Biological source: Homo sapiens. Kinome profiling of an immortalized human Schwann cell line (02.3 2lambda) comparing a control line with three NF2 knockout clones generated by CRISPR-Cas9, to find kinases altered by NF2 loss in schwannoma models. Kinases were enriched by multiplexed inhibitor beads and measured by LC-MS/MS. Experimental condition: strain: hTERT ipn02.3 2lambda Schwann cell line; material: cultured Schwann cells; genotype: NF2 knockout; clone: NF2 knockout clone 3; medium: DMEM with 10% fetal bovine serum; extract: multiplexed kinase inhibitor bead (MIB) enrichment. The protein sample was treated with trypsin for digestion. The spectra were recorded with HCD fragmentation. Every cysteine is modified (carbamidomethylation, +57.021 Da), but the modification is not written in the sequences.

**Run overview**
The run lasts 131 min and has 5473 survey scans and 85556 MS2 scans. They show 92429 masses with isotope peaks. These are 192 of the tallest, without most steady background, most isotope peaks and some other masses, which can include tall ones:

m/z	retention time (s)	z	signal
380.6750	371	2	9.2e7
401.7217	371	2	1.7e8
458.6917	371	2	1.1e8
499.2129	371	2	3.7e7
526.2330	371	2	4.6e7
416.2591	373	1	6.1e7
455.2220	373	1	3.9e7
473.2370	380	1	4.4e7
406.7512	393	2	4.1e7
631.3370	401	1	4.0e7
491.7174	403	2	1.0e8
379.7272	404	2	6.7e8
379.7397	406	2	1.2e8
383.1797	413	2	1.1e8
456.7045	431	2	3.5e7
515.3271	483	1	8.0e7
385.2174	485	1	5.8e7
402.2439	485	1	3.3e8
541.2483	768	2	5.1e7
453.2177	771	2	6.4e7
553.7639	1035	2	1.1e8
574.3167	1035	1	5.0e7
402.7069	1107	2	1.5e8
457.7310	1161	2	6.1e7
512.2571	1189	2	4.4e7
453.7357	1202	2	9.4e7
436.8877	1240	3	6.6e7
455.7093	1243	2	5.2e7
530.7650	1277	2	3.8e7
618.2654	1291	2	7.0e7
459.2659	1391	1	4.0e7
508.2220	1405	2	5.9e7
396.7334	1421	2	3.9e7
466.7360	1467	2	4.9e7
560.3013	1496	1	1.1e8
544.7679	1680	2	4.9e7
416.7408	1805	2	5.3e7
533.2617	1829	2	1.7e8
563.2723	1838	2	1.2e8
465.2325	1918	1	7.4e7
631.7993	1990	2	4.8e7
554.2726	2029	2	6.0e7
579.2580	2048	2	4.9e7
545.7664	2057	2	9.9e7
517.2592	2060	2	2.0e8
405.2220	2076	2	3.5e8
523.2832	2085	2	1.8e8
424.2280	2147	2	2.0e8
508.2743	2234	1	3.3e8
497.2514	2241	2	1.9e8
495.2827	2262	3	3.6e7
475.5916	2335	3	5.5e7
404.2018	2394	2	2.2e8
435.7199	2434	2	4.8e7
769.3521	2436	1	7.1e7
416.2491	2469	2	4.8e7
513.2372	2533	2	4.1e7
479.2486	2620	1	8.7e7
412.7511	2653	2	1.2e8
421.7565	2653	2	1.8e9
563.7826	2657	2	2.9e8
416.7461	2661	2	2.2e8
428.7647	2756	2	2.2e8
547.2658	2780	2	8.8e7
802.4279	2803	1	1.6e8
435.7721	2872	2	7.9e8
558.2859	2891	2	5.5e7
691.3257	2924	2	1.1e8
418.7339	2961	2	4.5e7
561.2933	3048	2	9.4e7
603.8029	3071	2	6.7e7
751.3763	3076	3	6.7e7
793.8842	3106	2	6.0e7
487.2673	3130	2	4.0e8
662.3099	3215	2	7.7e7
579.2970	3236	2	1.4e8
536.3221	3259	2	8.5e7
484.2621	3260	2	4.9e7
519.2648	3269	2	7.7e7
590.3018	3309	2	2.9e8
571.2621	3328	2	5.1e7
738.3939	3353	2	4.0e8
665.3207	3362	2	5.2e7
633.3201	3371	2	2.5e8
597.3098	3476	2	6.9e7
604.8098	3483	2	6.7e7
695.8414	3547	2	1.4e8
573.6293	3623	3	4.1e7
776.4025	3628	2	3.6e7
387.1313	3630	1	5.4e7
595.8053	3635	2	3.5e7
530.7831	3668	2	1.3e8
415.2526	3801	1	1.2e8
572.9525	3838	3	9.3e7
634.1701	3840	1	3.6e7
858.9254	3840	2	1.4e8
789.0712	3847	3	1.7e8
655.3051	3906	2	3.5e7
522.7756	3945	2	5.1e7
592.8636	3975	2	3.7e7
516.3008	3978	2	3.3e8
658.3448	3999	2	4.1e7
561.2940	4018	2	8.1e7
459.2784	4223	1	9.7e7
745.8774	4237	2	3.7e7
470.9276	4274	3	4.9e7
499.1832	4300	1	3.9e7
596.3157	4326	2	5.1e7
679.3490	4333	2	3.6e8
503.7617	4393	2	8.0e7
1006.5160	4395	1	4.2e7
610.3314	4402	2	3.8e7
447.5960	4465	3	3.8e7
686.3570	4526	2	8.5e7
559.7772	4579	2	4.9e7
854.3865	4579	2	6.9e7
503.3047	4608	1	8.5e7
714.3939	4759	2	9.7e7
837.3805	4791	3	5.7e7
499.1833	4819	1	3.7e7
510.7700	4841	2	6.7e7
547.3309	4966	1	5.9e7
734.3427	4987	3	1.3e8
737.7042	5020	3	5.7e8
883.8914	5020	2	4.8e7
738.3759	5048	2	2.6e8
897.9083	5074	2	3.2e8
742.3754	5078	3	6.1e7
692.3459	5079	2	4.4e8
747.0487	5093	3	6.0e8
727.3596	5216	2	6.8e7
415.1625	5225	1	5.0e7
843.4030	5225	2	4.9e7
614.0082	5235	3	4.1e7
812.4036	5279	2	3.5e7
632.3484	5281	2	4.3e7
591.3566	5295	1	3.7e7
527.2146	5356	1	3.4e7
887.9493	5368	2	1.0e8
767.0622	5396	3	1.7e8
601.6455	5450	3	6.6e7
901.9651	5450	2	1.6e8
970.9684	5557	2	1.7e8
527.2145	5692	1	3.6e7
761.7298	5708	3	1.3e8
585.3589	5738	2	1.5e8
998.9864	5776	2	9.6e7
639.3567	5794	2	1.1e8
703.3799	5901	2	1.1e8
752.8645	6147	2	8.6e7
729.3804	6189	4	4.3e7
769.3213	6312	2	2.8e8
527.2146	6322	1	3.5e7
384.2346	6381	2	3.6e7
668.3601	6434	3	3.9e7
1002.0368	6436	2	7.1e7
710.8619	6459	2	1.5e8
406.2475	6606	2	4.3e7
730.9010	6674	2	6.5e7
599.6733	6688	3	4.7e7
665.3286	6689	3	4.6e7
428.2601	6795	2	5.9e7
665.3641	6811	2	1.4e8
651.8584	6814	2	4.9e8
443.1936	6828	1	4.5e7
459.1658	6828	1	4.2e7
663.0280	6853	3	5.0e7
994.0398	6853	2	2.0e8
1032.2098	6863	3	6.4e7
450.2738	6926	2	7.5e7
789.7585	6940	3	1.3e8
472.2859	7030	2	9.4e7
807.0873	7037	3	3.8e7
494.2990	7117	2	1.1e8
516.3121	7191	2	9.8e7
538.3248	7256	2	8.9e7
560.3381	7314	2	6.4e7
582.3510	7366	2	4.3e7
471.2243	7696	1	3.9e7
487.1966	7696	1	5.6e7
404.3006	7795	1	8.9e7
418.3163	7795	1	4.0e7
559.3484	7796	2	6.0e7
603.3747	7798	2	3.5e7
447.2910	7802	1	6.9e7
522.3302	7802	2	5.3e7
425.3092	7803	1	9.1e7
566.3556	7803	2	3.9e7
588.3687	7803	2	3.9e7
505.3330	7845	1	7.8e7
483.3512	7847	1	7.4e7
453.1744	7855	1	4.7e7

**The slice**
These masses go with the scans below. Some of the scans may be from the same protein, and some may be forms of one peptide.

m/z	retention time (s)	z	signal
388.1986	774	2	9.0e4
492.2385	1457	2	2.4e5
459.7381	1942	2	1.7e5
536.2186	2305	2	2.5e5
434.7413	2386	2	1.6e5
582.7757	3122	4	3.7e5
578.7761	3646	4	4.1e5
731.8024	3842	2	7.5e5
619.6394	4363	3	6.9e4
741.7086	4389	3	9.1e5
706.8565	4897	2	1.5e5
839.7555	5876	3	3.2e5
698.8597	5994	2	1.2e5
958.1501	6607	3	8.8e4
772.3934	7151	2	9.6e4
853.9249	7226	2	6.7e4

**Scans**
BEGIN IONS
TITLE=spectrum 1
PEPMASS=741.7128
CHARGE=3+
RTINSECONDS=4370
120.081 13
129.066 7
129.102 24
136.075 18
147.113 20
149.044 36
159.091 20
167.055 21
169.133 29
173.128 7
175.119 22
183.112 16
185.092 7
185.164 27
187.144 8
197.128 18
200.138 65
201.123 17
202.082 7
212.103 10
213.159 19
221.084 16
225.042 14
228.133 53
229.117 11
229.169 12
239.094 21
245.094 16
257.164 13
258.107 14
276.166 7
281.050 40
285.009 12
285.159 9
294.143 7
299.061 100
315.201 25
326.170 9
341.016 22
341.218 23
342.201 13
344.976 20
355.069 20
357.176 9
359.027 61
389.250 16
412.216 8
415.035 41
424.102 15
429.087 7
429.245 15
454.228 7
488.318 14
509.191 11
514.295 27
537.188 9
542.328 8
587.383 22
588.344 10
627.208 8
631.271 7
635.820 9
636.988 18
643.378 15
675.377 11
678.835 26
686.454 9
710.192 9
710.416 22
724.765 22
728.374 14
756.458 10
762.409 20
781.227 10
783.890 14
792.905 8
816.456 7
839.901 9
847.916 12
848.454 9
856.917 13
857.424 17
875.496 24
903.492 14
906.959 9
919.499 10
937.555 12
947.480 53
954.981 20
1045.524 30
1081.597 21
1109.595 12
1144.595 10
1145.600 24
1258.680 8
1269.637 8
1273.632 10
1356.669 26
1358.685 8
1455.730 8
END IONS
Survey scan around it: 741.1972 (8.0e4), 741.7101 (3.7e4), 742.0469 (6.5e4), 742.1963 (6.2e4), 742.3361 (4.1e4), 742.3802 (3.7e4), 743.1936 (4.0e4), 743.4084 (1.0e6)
Possible peptides:
#1 LSNPVEQVSCGDNHVVVLTR	almost certain
From: Serine/threonine-protein kinase Nek9 (NEK9, Q8TD19)
Fragment matches: 173.128 (a2); 175.119 (y1); 183.112 (b2-H2O); 201.123 (b2); 276.166 (y2); 389.250 (y3); 412.216 (b4); 488.318 (y4); 587.383 (y5); 636.988 (y17+++); 678.835 (y12++); 686.454 (y6); 728.374 (y13++); 783.890 (y14-NH3++); 847.916 (y15-H2O++); 856.917 (y15++); 857.424 (y15++ isotope); 937.555 (y8); 954.981 (y17++); 1109.595 (y10); 1269.637 (y11); 1356.669 (y12); 1455.730 (y13)

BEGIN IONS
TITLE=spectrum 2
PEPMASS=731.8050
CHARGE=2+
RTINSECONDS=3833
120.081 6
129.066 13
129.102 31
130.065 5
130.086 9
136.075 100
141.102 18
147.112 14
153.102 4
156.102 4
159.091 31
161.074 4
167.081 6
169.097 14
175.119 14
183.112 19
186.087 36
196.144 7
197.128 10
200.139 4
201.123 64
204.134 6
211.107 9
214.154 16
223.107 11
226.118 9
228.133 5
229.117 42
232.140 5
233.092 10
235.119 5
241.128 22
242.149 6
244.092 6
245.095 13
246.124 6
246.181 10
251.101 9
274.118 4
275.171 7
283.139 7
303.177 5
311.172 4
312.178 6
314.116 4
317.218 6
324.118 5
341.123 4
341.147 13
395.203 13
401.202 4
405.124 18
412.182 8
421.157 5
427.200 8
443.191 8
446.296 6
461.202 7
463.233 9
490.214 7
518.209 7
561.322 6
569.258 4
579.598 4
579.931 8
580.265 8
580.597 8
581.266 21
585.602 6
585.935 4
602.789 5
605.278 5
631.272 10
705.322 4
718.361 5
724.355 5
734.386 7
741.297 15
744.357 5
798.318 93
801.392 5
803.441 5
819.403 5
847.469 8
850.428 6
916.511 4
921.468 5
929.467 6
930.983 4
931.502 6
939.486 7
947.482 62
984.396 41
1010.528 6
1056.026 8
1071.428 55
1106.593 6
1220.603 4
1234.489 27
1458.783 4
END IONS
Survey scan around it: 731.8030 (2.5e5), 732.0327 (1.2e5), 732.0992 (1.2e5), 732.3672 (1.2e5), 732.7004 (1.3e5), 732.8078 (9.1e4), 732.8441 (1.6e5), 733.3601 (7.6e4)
Possible peptides:
#1 EVYSWGCGEYGR	almost certain
From: Serine/threonine-protein kinase Nek9 (NEK9, Q8TD19)
Fragment matches: 136.075 (Y immonium); 159.091 (W immonium); 175.119 (y1); 201.123 (a2); 211.107 (b2-H2O); 223.107 (internal YS-CO); 229.117 (b2); 232.140 (y2); 233.092 (internal YS-H2O); 246.124 (internal SW-CO); 251.101 (internal YS); 274.118 (internal SW); 395.203 (y3); 461.202 (b4-H2O); 581.266 (y5); 741.297 (y6); 798.318 (y7); 984.396 (y8); 1071.428 (y9); 1234.489 (y10)
Likely also present: GAGMPGQHGQITQQELDTVVK, 3+, precursor 732.04. Ions: 129.066 (b2); 147.112 (y1); 186.087 (b3); 246.181 (y2); 446.296 (y4); 561.322 (y5); 931.502 (y8); 1458.783 (y13)

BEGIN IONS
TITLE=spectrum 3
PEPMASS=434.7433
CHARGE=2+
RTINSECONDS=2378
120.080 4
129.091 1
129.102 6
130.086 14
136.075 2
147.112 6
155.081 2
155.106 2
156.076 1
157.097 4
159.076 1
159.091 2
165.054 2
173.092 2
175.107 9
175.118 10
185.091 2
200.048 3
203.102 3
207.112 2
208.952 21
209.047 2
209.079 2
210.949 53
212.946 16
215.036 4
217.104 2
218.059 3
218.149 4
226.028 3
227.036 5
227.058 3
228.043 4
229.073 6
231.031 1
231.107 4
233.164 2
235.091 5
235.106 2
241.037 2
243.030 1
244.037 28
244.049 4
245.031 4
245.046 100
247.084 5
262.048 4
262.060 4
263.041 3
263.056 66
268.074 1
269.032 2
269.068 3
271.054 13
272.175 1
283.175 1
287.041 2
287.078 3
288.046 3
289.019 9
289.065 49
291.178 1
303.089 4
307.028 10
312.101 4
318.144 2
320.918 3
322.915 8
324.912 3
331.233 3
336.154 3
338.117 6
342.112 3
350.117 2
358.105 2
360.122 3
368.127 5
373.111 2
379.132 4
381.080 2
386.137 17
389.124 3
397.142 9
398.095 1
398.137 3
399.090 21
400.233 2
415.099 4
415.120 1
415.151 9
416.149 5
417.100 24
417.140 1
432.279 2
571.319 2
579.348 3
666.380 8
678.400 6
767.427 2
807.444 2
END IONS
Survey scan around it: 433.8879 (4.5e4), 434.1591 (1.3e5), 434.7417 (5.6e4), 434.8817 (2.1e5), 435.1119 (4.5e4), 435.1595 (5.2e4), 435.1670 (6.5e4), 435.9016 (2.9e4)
Possible peptides:
#1 TTSFTLAK	highly likely
From: Serine/threonine-protein kinase Nek9 (NEK9, Q8TD19)
Fragment matches: 120.080 (F immonium); 129.102 (y1-H2O); 130.086 (y1-NH3); 147.112 (y1); 175.107 (a2); 185.091 (b2-H2O); 203.102 (b2); 218.149 (y2); 331.233 (y3); 432.279 (y4); 579.348 (y5); 666.380 (y6); 767.427 (y7)

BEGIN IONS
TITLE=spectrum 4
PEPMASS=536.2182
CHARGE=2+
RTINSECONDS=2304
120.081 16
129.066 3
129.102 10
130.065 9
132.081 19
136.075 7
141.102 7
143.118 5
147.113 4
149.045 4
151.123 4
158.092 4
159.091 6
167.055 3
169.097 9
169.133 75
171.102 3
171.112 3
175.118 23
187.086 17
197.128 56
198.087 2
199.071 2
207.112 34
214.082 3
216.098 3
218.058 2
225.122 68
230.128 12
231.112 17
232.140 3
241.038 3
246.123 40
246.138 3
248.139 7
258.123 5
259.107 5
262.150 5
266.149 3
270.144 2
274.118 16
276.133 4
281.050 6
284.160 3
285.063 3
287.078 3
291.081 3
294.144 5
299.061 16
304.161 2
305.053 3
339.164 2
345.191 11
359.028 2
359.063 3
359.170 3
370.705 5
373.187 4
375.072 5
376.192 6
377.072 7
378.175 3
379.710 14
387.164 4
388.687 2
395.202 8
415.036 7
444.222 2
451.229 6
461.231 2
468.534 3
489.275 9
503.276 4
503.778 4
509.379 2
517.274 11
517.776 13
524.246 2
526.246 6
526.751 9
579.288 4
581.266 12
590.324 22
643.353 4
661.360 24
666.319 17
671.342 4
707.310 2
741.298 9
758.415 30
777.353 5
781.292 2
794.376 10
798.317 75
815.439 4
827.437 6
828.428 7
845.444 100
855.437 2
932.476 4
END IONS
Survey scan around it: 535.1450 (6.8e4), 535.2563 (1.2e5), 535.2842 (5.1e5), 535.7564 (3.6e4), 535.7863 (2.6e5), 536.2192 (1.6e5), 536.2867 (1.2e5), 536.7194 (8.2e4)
Relative to scan 2, the neutral mass is about 391.17 Da lighter. Shared peaks include that scan's y1, y2, y3, y5, y6 and y7.
Possible peptides:
#1 SWGCGEYGR	almost certain
From: Serine/threonine-protein kinase Nek9 (NEK9, Q8TD19)
Fragment matches: 136.075 (Y immonium); 158.092 (y1-NH3); 159.091 (W immonium); 175.118 (y1); 232.140 (y2); 246.123 (a2); 274.118 (b2); 378.175 (y3-NH3); 395.202 (y3); 524.246 (y4); 581.266 (y5); 741.298 (y6); 781.292 (y7-NH3); 798.317 (y7)

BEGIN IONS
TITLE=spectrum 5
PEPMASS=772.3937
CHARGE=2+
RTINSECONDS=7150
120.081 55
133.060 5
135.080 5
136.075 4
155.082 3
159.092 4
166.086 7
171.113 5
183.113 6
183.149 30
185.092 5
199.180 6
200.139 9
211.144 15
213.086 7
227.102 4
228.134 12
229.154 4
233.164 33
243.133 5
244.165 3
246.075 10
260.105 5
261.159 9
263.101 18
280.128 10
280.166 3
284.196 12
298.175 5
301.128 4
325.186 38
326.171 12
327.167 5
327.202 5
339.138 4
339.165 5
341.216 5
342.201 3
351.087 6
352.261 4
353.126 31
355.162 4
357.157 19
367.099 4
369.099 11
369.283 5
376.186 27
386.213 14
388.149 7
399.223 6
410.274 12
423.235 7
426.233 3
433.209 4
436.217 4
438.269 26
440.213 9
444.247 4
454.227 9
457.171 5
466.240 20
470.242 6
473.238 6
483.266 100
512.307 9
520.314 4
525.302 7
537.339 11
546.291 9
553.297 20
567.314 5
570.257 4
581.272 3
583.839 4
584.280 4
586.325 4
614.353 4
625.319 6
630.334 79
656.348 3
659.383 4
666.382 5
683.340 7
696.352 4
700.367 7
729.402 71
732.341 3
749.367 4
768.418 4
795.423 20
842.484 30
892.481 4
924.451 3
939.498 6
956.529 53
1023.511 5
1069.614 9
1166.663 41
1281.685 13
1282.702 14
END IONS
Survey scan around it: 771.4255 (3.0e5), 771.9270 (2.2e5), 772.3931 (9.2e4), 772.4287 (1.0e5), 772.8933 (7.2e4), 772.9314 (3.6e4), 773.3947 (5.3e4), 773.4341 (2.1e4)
Possible peptides:
#1 VAGPEVLEPMQLNF	almost certain
From: Serine/threonine-protein kinase Nek9 (NEK9, Q8TD19)
Fragment matches: 120.081 (F immonium); 166.086 (y1); 171.113 (b2); 200.139 (a3); 228.134 (b3); 263.101 (y2-NH3); 280.128 (y2); 325.186 (b4); 326.171 (internal PEV); 342.201 (internal EVL); 355.162 (internal AGPE); 357.157 (internal PMQ); 376.186 (y3-NH3); 426.233 (a5); 436.217 (b5-H2O); 454.227 (b5); 470.242 (internal PMQL); 525.302 (a6); 553.297 (b6); 666.382 (b7); 732.341 (y6-NH3); 749.367 (y6); 795.423 (b8); 892.481 (b9); 1023.511 (b10)

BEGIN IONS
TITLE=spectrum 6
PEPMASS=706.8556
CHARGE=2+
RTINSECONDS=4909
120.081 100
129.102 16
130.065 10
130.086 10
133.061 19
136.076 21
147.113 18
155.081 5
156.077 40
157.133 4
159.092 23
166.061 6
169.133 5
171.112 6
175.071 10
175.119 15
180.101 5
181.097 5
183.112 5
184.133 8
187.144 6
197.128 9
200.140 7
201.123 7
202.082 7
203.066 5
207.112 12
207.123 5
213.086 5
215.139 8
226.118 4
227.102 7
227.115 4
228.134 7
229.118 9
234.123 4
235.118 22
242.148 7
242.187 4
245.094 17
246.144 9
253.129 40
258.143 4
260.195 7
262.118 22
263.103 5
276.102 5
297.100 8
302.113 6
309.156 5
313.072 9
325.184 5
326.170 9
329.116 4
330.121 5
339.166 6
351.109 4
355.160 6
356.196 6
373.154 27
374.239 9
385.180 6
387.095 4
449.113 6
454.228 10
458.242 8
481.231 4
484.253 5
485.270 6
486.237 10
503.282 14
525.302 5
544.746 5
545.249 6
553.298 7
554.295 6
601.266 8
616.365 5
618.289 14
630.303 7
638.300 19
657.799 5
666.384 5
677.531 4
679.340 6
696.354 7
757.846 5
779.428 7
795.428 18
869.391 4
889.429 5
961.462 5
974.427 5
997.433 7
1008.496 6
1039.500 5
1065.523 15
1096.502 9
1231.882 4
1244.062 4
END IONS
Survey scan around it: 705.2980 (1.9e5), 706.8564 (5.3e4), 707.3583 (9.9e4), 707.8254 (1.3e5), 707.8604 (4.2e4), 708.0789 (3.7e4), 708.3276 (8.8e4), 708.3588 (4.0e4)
Against scan 5, this peptide measures about 131.08 Da lighter. The peaks in common include scan 5's b2, b3, b4, b5, b6, b7 and b8. Shifted by that mass: that scan's y6 to 618.289 (y5 here).
Possible peptides:
#1 VAGPEVLEPM(ox)QLN	highly likely
From: Serine/threonine-protein kinase Nek9 (NEK9, Q8TD19)
Fragment matches: 133.061 (y1); 171.112 (b2); 200.140 (a3); 228.134 (b3); 229.118 (y2-NH3); 246.144 (y2); 325.184 (b4); 454.228 (b5); 525.302 (a6); 553.298 (b6); 554.295 (y5-CH4SO); 601.266 (y5-NH3); 618.289 (y5); 666.384 (b7); 795.428 (b8); 1039.500 (b10)

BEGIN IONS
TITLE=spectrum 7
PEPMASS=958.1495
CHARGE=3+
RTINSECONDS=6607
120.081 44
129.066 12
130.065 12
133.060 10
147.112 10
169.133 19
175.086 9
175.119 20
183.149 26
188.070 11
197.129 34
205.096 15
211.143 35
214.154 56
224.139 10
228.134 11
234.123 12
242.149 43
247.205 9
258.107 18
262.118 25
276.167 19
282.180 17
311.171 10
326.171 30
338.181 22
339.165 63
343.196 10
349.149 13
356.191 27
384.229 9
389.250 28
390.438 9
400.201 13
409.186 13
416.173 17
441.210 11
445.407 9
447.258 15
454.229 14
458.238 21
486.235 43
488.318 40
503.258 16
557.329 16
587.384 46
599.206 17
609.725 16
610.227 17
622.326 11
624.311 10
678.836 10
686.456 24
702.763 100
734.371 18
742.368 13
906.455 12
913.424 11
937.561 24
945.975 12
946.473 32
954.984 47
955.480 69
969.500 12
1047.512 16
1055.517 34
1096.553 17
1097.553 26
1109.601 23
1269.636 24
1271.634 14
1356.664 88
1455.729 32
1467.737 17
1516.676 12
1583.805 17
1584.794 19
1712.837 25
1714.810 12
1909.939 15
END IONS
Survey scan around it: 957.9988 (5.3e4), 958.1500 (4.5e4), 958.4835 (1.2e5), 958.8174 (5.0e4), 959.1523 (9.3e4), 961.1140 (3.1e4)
Relative to scan 1, the neutral mass is about 649.31 Da heavier. The peaks in common include that scan's y6, y8, y10, y11, y12, y12++, y13 and y17++.
Possible peptides:
#1 QLNFFLSNPVEQVSCGDNHVVVLTR	almost certain
From: Serine/threonine-protein kinase Nek9 (NEK9, Q8TD19)
Fragment matches: 120.081 (F immonium); 169.133 (internal PV-CO); 175.119 (y1); 197.129 (internal PV); 214.154 (a2); 224.139 (b2-H2O); 228.134 (internal LN); 234.123 (internal NF-CO); 242.149 (b2); 258.107 (internal EQ); 262.118 (internal NF); 276.167 (y2); 311.171 (internal NPV); 326.171 (internal PVE); 338.181 (b3-H2O); 339.165 (b3-NH3); 356.191 (b3); 389.250 (y3); 409.186 (internal NFF); 454.229 (internal PVEQ); 486.235 (b4-NH3); 488.318 (y4); 503.258 (b4); 587.384 (y5); 678.836 (y12++); 686.456 (y6); 906.455 (y16++); 937.561 (y8); 945.975 (y17-H2O++); 946.473 (b8-H2O); 954.984 (y17++); 955.480 (y17++ isotope); 1055.517 (y19++); 1109.601 (y10); 1269.636 (y11); 1271.634 (b11-H2O); 1356.664 (y12); 1455.729 (y13); 1583.805 (y14); 1712.837 (y15)

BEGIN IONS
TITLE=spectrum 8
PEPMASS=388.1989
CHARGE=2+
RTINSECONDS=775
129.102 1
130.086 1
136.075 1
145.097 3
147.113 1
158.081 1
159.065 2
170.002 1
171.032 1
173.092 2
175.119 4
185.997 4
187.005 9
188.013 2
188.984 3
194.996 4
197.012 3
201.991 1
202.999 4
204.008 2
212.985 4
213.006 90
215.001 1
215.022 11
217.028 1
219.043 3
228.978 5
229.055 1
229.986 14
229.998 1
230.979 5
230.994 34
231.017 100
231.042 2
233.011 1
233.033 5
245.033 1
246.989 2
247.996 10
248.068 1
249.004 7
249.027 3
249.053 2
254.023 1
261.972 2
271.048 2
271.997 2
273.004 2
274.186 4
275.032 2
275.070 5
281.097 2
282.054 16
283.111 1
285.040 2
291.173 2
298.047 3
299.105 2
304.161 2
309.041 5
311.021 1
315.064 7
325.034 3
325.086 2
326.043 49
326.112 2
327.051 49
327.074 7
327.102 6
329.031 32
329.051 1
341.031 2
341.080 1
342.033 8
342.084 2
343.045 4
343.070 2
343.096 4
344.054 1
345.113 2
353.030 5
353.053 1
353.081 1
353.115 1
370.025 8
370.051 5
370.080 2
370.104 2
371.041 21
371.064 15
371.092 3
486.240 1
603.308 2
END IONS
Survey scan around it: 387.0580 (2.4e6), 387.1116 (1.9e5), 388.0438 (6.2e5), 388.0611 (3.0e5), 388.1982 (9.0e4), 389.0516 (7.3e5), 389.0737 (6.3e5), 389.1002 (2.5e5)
Possible peptides: no confident match

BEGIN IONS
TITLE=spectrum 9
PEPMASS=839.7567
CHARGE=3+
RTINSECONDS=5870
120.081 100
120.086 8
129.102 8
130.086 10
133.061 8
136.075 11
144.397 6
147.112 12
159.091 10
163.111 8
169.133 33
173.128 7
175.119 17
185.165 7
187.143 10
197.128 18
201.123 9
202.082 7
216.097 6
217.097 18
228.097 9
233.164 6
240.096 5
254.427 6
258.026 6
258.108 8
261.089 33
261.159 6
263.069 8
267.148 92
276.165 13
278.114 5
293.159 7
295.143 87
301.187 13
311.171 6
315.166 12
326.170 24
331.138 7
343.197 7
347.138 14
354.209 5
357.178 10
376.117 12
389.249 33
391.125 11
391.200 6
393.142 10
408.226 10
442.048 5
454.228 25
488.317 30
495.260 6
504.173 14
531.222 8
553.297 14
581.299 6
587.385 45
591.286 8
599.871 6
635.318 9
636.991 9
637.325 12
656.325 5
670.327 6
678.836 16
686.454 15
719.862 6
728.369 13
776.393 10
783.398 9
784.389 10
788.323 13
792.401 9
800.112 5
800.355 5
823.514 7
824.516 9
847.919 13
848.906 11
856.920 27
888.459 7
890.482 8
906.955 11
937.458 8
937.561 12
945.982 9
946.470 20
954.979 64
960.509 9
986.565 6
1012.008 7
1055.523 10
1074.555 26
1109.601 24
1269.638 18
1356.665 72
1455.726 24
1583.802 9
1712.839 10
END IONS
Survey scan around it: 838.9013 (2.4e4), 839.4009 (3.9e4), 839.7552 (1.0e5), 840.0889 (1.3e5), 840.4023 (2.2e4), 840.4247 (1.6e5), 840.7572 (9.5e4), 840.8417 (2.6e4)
Relative to scan 1, this peptide measures about 294.13 Da heavier. The peaks in common include that scan's y10, y11, y12, y12++, y13, y13++, y15++ and y17++. Shifted by that mass: that scan's b2 to 495.260 (b4 here).
Possible peptides:
#1 FFLSNPVEQVSCGDNHVVVLTR	almost certain
From: Serine/threonine-protein kinase Nek9 (NEK9, Q8TD19)
Fragment matches: 120.081 (F immonium); 169.133 (internal PV-CO); 173.128 (internal LS-CO); 175.119 (y1); 197.128 (internal PV); 201.123 (internal LS); 202.082 (internal SN); 233.164 (internal FL-CO); 240.096 (internal EQ-H2O); 258.108 (internal EQ); 261.159 (internal FL); 267.148 (a2); 276.165 (y2); 295.143 (b2); 311.171 (internal NPV); 315.166 (internal LSN); 326.170 (internal PVE); 347.138 (internal VSC); 357.178 (internal VEQ); 389.249 (y3); 408.226 (b3); 454.228 (internal PVEQ); 488.317 (y4); 495.260 (b4); 553.297 (internal PVEQV); 587.385 (y5); 591.286 (b5-H2O); 635.318 (y11++); 670.327 (y12-NH3++); 678.836 (y12++); 686.454 (y6); 719.862 (y13-NH3++); 728.369 (y13++); 783.398 (y14-H2O++); 792.401 (y14++); 823.514 (y7); 847.919 (y15-H2O++); 856.920 (y15++); 937.561 (y8); 945.982 (y17-H2O++); 946.470 (y17-NH3++); 954.979 (y17++); 1012.008 (y18++); 1055.523 (y19++); 1109.601 (y10); 1269.638 (y11); 1356.665 (y12); 1455.726 (y13); 1583.802 (y14); 1712.839 (y15)

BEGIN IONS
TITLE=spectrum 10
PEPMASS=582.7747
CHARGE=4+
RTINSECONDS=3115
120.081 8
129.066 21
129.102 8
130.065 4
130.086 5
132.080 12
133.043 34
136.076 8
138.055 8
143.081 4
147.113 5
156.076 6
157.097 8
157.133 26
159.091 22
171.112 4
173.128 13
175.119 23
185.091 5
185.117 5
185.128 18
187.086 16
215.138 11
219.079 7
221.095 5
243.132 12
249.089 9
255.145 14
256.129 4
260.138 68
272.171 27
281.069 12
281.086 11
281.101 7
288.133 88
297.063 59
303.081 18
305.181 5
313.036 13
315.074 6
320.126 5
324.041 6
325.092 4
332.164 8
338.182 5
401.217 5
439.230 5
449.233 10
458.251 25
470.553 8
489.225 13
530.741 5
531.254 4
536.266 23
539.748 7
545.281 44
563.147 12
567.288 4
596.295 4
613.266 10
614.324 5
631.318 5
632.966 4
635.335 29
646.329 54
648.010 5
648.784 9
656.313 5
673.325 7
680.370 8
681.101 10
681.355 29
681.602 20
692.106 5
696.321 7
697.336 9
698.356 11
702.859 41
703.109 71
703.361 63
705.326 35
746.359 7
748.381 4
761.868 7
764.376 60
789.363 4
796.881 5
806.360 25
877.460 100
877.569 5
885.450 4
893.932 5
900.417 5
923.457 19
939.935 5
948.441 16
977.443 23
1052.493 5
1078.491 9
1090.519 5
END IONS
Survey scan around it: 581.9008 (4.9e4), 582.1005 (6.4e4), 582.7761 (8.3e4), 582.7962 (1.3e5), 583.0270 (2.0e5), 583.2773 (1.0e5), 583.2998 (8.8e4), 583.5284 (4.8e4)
Possible peptides:
#1 LAM(ox)TPTERPHGSDICTSWPR	almost certain
From: Serine/threonine-protein kinase Nek9 (NEK9, Q8TD19)
Fragment matches: 133.043 (C(cam) immonium); 157.133 (a2); 159.091 (W immonium); 175.119 (y1); 185.128 (b2); 255.145 (y2-NH3); 272.171 (y2); 320.126 (internal AM(ox)T); 332.164 (b3); 458.251 (y3); 470.553 (b13+++); 545.281 (y4); 646.329 (y5); 696.321 (b13-H2O++); 705.326 (b13++); 761.868 (b14++); 806.360 (y6); 939.935 (y16-NH3++); 948.441 (y16++)

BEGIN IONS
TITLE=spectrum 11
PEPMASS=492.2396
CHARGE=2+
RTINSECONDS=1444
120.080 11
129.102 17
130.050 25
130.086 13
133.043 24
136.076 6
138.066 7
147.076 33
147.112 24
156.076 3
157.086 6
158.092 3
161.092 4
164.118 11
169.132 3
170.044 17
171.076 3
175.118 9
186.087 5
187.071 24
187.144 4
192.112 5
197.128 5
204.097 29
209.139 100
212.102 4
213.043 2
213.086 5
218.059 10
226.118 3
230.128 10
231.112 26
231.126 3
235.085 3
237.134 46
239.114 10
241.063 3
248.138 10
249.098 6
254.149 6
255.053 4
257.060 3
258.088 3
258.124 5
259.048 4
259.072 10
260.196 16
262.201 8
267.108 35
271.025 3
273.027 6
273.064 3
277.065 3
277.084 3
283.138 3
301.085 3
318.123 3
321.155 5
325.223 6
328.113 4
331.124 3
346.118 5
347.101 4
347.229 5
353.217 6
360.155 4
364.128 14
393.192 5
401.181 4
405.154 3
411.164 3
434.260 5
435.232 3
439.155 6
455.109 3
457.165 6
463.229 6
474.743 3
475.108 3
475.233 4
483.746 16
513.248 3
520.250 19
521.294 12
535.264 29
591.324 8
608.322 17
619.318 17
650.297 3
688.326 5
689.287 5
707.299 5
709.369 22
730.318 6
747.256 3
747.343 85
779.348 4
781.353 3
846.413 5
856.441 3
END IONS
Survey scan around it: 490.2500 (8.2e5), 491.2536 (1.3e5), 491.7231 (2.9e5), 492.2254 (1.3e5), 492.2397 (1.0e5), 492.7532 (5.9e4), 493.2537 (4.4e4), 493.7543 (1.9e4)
Possible peptides:
#1 HVPDLSCR	almost certain
From: Serine/threonine-protein kinase Nek9 (NEK9, Q8TD19)
Fragment matches: 133.043 (C(cam) immonium); 158.092 (y1-NH3); 175.118 (y1); 209.139 (a2); 237.134 (b2); 318.123 (y2-NH3); 405.154 (y3-NH3); 535.264 (y4); 650.297 (y5); 730.318 (y6-NH3); 747.343 (y6); 846.413 (y7)

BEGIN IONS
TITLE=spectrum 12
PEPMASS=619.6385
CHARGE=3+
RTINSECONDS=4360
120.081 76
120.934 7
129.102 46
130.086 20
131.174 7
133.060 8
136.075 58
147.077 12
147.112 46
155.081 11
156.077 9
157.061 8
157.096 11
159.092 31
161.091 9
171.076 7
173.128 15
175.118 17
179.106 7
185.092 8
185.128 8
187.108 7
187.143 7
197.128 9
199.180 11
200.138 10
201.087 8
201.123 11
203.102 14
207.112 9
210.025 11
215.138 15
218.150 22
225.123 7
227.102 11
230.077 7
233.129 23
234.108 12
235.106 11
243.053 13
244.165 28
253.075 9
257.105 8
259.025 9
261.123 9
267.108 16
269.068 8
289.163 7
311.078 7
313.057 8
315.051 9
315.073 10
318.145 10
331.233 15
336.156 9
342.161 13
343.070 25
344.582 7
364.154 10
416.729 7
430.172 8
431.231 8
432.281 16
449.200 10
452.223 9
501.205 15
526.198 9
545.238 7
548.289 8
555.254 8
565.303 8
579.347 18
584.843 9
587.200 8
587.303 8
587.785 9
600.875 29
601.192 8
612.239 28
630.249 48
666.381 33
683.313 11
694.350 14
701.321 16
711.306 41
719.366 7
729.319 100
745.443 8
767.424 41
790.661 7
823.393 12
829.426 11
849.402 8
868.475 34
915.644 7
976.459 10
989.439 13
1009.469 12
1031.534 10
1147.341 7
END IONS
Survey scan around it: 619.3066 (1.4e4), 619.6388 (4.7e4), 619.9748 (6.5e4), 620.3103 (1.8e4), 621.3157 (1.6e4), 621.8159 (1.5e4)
Compared with scan 3, the neutral mass is about 988.42 Da heavier. Shared peaks include that scan's y1, y2, y3, y4, y5, y6 and y7.
Possible peptides:
#1 EAYHEVPYTTSFTLAK	almost certain
From: Serine/threonine-protein kinase Nek9 (NEK9, Q8TD19)
Fragment matches: 120.081 (F immonium); 129.102 (y1-H2O); 130.086 (y1-NH3); 136.075 (Y immonium); 147.112 (y1); 185.092 (internal TT-H2O); 185.128 (internal LA); 187.143 (internal TL-CO); 197.128 (internal VP); 200.138 (y2-H2O); 201.087 (b2); 201.123 (y2-NH3); 203.102 (internal TT); 207.112 (internal AY-CO); 215.138 (internal TL); 218.150 (y2); 233.129 (internal PY-CO); 235.106 (internal AY); 261.123 (internal PY); 267.108 (internal HE); 331.233 (y3); 336.156 (a3); 364.154 (b3); 430.172 (internal YHE); 432.281 (y4); 501.205 (b4); 579.347 (y5); 612.239 (b5-H2O); 630.249 (b5); 666.381 (y6); 701.321 (a6); 711.306 (b6-H2O); 729.319 (b6); 767.424 (y7); 868.475 (y8); 989.439 (b8); 1031.534 (y9)

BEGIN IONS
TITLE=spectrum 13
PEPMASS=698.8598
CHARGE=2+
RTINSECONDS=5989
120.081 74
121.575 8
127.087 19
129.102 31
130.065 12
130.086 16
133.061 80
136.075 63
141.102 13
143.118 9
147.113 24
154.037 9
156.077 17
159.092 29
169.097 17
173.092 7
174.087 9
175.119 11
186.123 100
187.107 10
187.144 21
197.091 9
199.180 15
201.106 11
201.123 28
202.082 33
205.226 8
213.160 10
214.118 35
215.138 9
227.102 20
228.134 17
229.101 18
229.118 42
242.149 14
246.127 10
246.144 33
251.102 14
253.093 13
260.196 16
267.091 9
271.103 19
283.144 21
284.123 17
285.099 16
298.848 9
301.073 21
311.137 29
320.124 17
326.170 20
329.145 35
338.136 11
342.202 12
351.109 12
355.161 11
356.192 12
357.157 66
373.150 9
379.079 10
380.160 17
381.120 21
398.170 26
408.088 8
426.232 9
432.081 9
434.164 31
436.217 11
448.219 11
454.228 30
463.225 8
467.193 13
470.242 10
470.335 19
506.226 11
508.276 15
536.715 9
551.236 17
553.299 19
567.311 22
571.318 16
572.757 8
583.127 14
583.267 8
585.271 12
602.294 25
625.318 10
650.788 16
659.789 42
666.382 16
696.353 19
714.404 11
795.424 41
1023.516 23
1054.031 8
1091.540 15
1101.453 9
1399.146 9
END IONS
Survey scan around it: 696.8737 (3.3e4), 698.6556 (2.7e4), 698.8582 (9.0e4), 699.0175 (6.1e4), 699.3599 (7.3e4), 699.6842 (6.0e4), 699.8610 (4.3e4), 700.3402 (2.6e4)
Against scan 6, the neutral mass is about 15.99 Da lighter. Shared peaks include scan 6's b3, b5, b6, b7, b8, y1 and y2. Moved by the same mass: that scan's b10 to 1023.516, y5 to 602.294.
Possible peptides:
#1 VAGPEVLEPMQLN	almost certain
From: Serine/threonine-protein kinase Nek9 (NEK9, Q8TD19)
Fragment matches: 133.061 (y1); 143.118 (a2); 228.134 (b3); 229.118 (y2-NH3); 246.144 (y2); 356.192 (y3-H2O); 426.232 (a5); 436.217 (b5-H2O); 454.228 (b5); 553.299 (b6); 585.271 (y5-NH3); 602.294 (y5); 666.382 (b7); 795.424 (b8); 1023.516 (b10)

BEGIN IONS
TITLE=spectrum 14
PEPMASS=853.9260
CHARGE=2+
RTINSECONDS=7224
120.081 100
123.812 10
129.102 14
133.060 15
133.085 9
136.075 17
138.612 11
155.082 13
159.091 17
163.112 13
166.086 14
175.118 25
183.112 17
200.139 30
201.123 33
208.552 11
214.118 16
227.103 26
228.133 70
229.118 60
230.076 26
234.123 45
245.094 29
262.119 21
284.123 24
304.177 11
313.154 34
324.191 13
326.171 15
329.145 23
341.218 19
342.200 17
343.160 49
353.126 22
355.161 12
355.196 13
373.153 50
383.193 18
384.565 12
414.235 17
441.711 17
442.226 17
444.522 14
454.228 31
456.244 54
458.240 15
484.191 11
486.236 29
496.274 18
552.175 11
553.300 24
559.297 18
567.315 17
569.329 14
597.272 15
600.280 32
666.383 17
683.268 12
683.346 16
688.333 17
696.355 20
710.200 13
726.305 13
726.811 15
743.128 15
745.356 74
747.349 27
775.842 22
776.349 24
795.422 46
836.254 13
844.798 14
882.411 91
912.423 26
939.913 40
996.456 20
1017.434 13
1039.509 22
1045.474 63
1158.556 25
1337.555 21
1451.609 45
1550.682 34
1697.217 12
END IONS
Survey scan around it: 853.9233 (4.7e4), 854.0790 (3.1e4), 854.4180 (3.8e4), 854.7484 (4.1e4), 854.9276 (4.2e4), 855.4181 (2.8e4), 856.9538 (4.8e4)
Against scan 6, the neutral mass is about 294.14 Da heavier. Shared peaks include scan 6's b3, b5, b6, b7, b8 and b10. Moved by the same mass: that scan's y5 to 912.423 (y7 here).
Possible peptides:
#1 VAGPEVLEPM(ox)QLNFF	almost certain
From: Serine/threonine-protein kinase Nek9 (NEK9, Q8TD19)
Fragment matches: 120.081 (F immonium); 166.086 (y1); 200.139 (a3); 228.133 (b3); 313.154 (y2); 454.228 (b5); 553.300 (b6); 666.383 (b7); 795.422 (b8); 912.423 (y7); 1039.509 (b10)

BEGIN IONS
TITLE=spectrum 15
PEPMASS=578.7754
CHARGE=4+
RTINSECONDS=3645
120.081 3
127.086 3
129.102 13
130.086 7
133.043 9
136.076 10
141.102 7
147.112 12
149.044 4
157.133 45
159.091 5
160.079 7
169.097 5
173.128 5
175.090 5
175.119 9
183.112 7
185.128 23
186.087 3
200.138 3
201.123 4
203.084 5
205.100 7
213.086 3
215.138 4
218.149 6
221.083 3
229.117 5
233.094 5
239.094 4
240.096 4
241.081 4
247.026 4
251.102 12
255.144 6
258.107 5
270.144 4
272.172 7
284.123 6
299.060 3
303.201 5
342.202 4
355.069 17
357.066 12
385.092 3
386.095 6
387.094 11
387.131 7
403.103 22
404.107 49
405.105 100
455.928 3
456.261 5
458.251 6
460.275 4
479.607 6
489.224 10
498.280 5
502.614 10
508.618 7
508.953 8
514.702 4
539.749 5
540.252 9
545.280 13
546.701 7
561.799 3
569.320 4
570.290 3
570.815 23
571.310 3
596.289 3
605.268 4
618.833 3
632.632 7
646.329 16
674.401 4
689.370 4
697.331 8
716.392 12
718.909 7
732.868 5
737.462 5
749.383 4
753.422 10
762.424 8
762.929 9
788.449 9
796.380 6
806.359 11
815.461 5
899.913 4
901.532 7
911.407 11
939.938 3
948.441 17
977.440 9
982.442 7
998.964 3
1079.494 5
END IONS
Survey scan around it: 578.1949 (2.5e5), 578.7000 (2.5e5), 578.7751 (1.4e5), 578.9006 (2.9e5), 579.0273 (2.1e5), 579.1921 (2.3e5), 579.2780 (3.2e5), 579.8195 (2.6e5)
Compared with scan 10, this peptide measures about 16.00 Da lighter. Recurring here: scan 10's b2, y1, y2, y3, y4, y5, y6 and y16++. Moved by the same mass, divided by the ion's charge: that scan's b13++ to 697.331.
Possible peptides:
#1 LAMTPTERPHGSDICTSWPR	almost certain
From: Serine/threonine-protein kinase Nek9 (NEK9, Q8TD19)
Fragment matches: 133.043 (C(cam) immonium); 157.133 (a2); 159.091 (W immonium); 175.119 (y1); 185.128 (b2); 255.144 (y2-NH3); 272.172 (y2); 458.251 (y3); 545.280 (y4); 632.632 (y16+++); 646.329 (y5); 697.331 (b13++); 806.359 (y6); 899.913 (y15++); 939.938 (y16-NH3++); 948.441 (y16++); 998.964 (y17++)

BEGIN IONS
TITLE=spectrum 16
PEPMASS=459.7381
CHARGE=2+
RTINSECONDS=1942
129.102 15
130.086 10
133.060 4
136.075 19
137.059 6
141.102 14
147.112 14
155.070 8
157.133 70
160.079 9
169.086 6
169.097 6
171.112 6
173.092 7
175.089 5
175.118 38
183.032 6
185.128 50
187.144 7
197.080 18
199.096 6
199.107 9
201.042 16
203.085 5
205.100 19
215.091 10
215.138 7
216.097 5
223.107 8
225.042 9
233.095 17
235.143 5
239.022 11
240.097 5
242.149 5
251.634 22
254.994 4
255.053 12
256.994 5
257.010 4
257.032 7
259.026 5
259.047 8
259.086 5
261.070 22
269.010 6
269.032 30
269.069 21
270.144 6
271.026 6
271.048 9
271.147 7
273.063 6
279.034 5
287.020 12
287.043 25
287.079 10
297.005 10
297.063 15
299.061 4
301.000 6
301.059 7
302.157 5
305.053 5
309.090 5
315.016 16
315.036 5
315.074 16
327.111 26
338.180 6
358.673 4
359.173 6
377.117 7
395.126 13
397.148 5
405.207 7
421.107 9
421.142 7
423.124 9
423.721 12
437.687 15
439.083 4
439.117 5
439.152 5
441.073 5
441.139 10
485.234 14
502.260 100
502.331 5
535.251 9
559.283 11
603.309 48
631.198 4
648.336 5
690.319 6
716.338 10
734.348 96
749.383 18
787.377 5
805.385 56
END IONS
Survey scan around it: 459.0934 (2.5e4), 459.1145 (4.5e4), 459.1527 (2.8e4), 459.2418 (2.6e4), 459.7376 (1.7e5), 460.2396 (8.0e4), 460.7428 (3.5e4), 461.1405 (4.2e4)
Against scan 15, this peptide measures about 1393.61 Da lighter. Shared peaks include scan 15's b2 and y1. Moved by the same mass, divided by the ion's charge: scan 15's y16++ to 251.634 (y4++ here), y17++ to 302.157 (y5++ here).
Possible peptides:
#1 LAMTPTER	almost certain
From: Serine/threonine-protein kinase Nek9 (NEK9, Q8TD19)
Fragment matches: 157.133 (a2); 175.118 (y1); 185.128 (b2); 251.634 (y4++); 302.157 (y5++); 358.673 (y6-H2O++); 405.207 (y3); 485.234 (y4-NH3); 502.260 (y4); 603.309 (y5); 716.338 (y6-H2O); 734.348 (y6); 787.377 (y7-H2O); 805.385 (y7)

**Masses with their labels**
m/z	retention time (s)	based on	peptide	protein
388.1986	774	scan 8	not assigned	-
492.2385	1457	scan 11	HVPDLSCR	NEK9
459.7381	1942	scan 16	LAMTPTER	NEK9
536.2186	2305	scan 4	SWGCGEYGR	NEK9
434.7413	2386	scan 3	TTSFTLAK	NEK9
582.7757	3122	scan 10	LAM(ox)TPTERPHGSDICTSWPR	NEK9
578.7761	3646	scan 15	LAMTPTERPHGSDICTSWPR	NEK9
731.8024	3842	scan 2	EVYSWGCGEYGR	NEK9
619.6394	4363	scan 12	EAYHEVPYTTSFTLAK	NEK9
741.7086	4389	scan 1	LSNPVEQVSCGDNHVVVLTR	NEK9
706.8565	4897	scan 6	VAGPEVLEPM(ox)QLN	NEK9
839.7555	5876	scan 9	FFLSNPVEQVSCGDNHVVVLTR	NEK9
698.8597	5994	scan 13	VAGPEVLEPMQLN	NEK9
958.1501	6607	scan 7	QLNFFLSNPVEQVSCGDNHVVVLTR	NEK9
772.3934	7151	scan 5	VAGPEVLEPMQLNF	NEK9
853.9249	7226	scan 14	VAGPEVLEPM(ox)QLNFF	NEK9

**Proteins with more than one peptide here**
- Scans 1, 2, 3, 4, 5, 6, 7, 9, 10, 11, 12, 13, 14, 15 and 16: 13 peptides of Serine/threonine-protein kinase Nek9 (NEK9, Q8TD19). These scans cover residues 463-497, 500-511, 577-592, 682-701 and 709-716 of its 979 residues.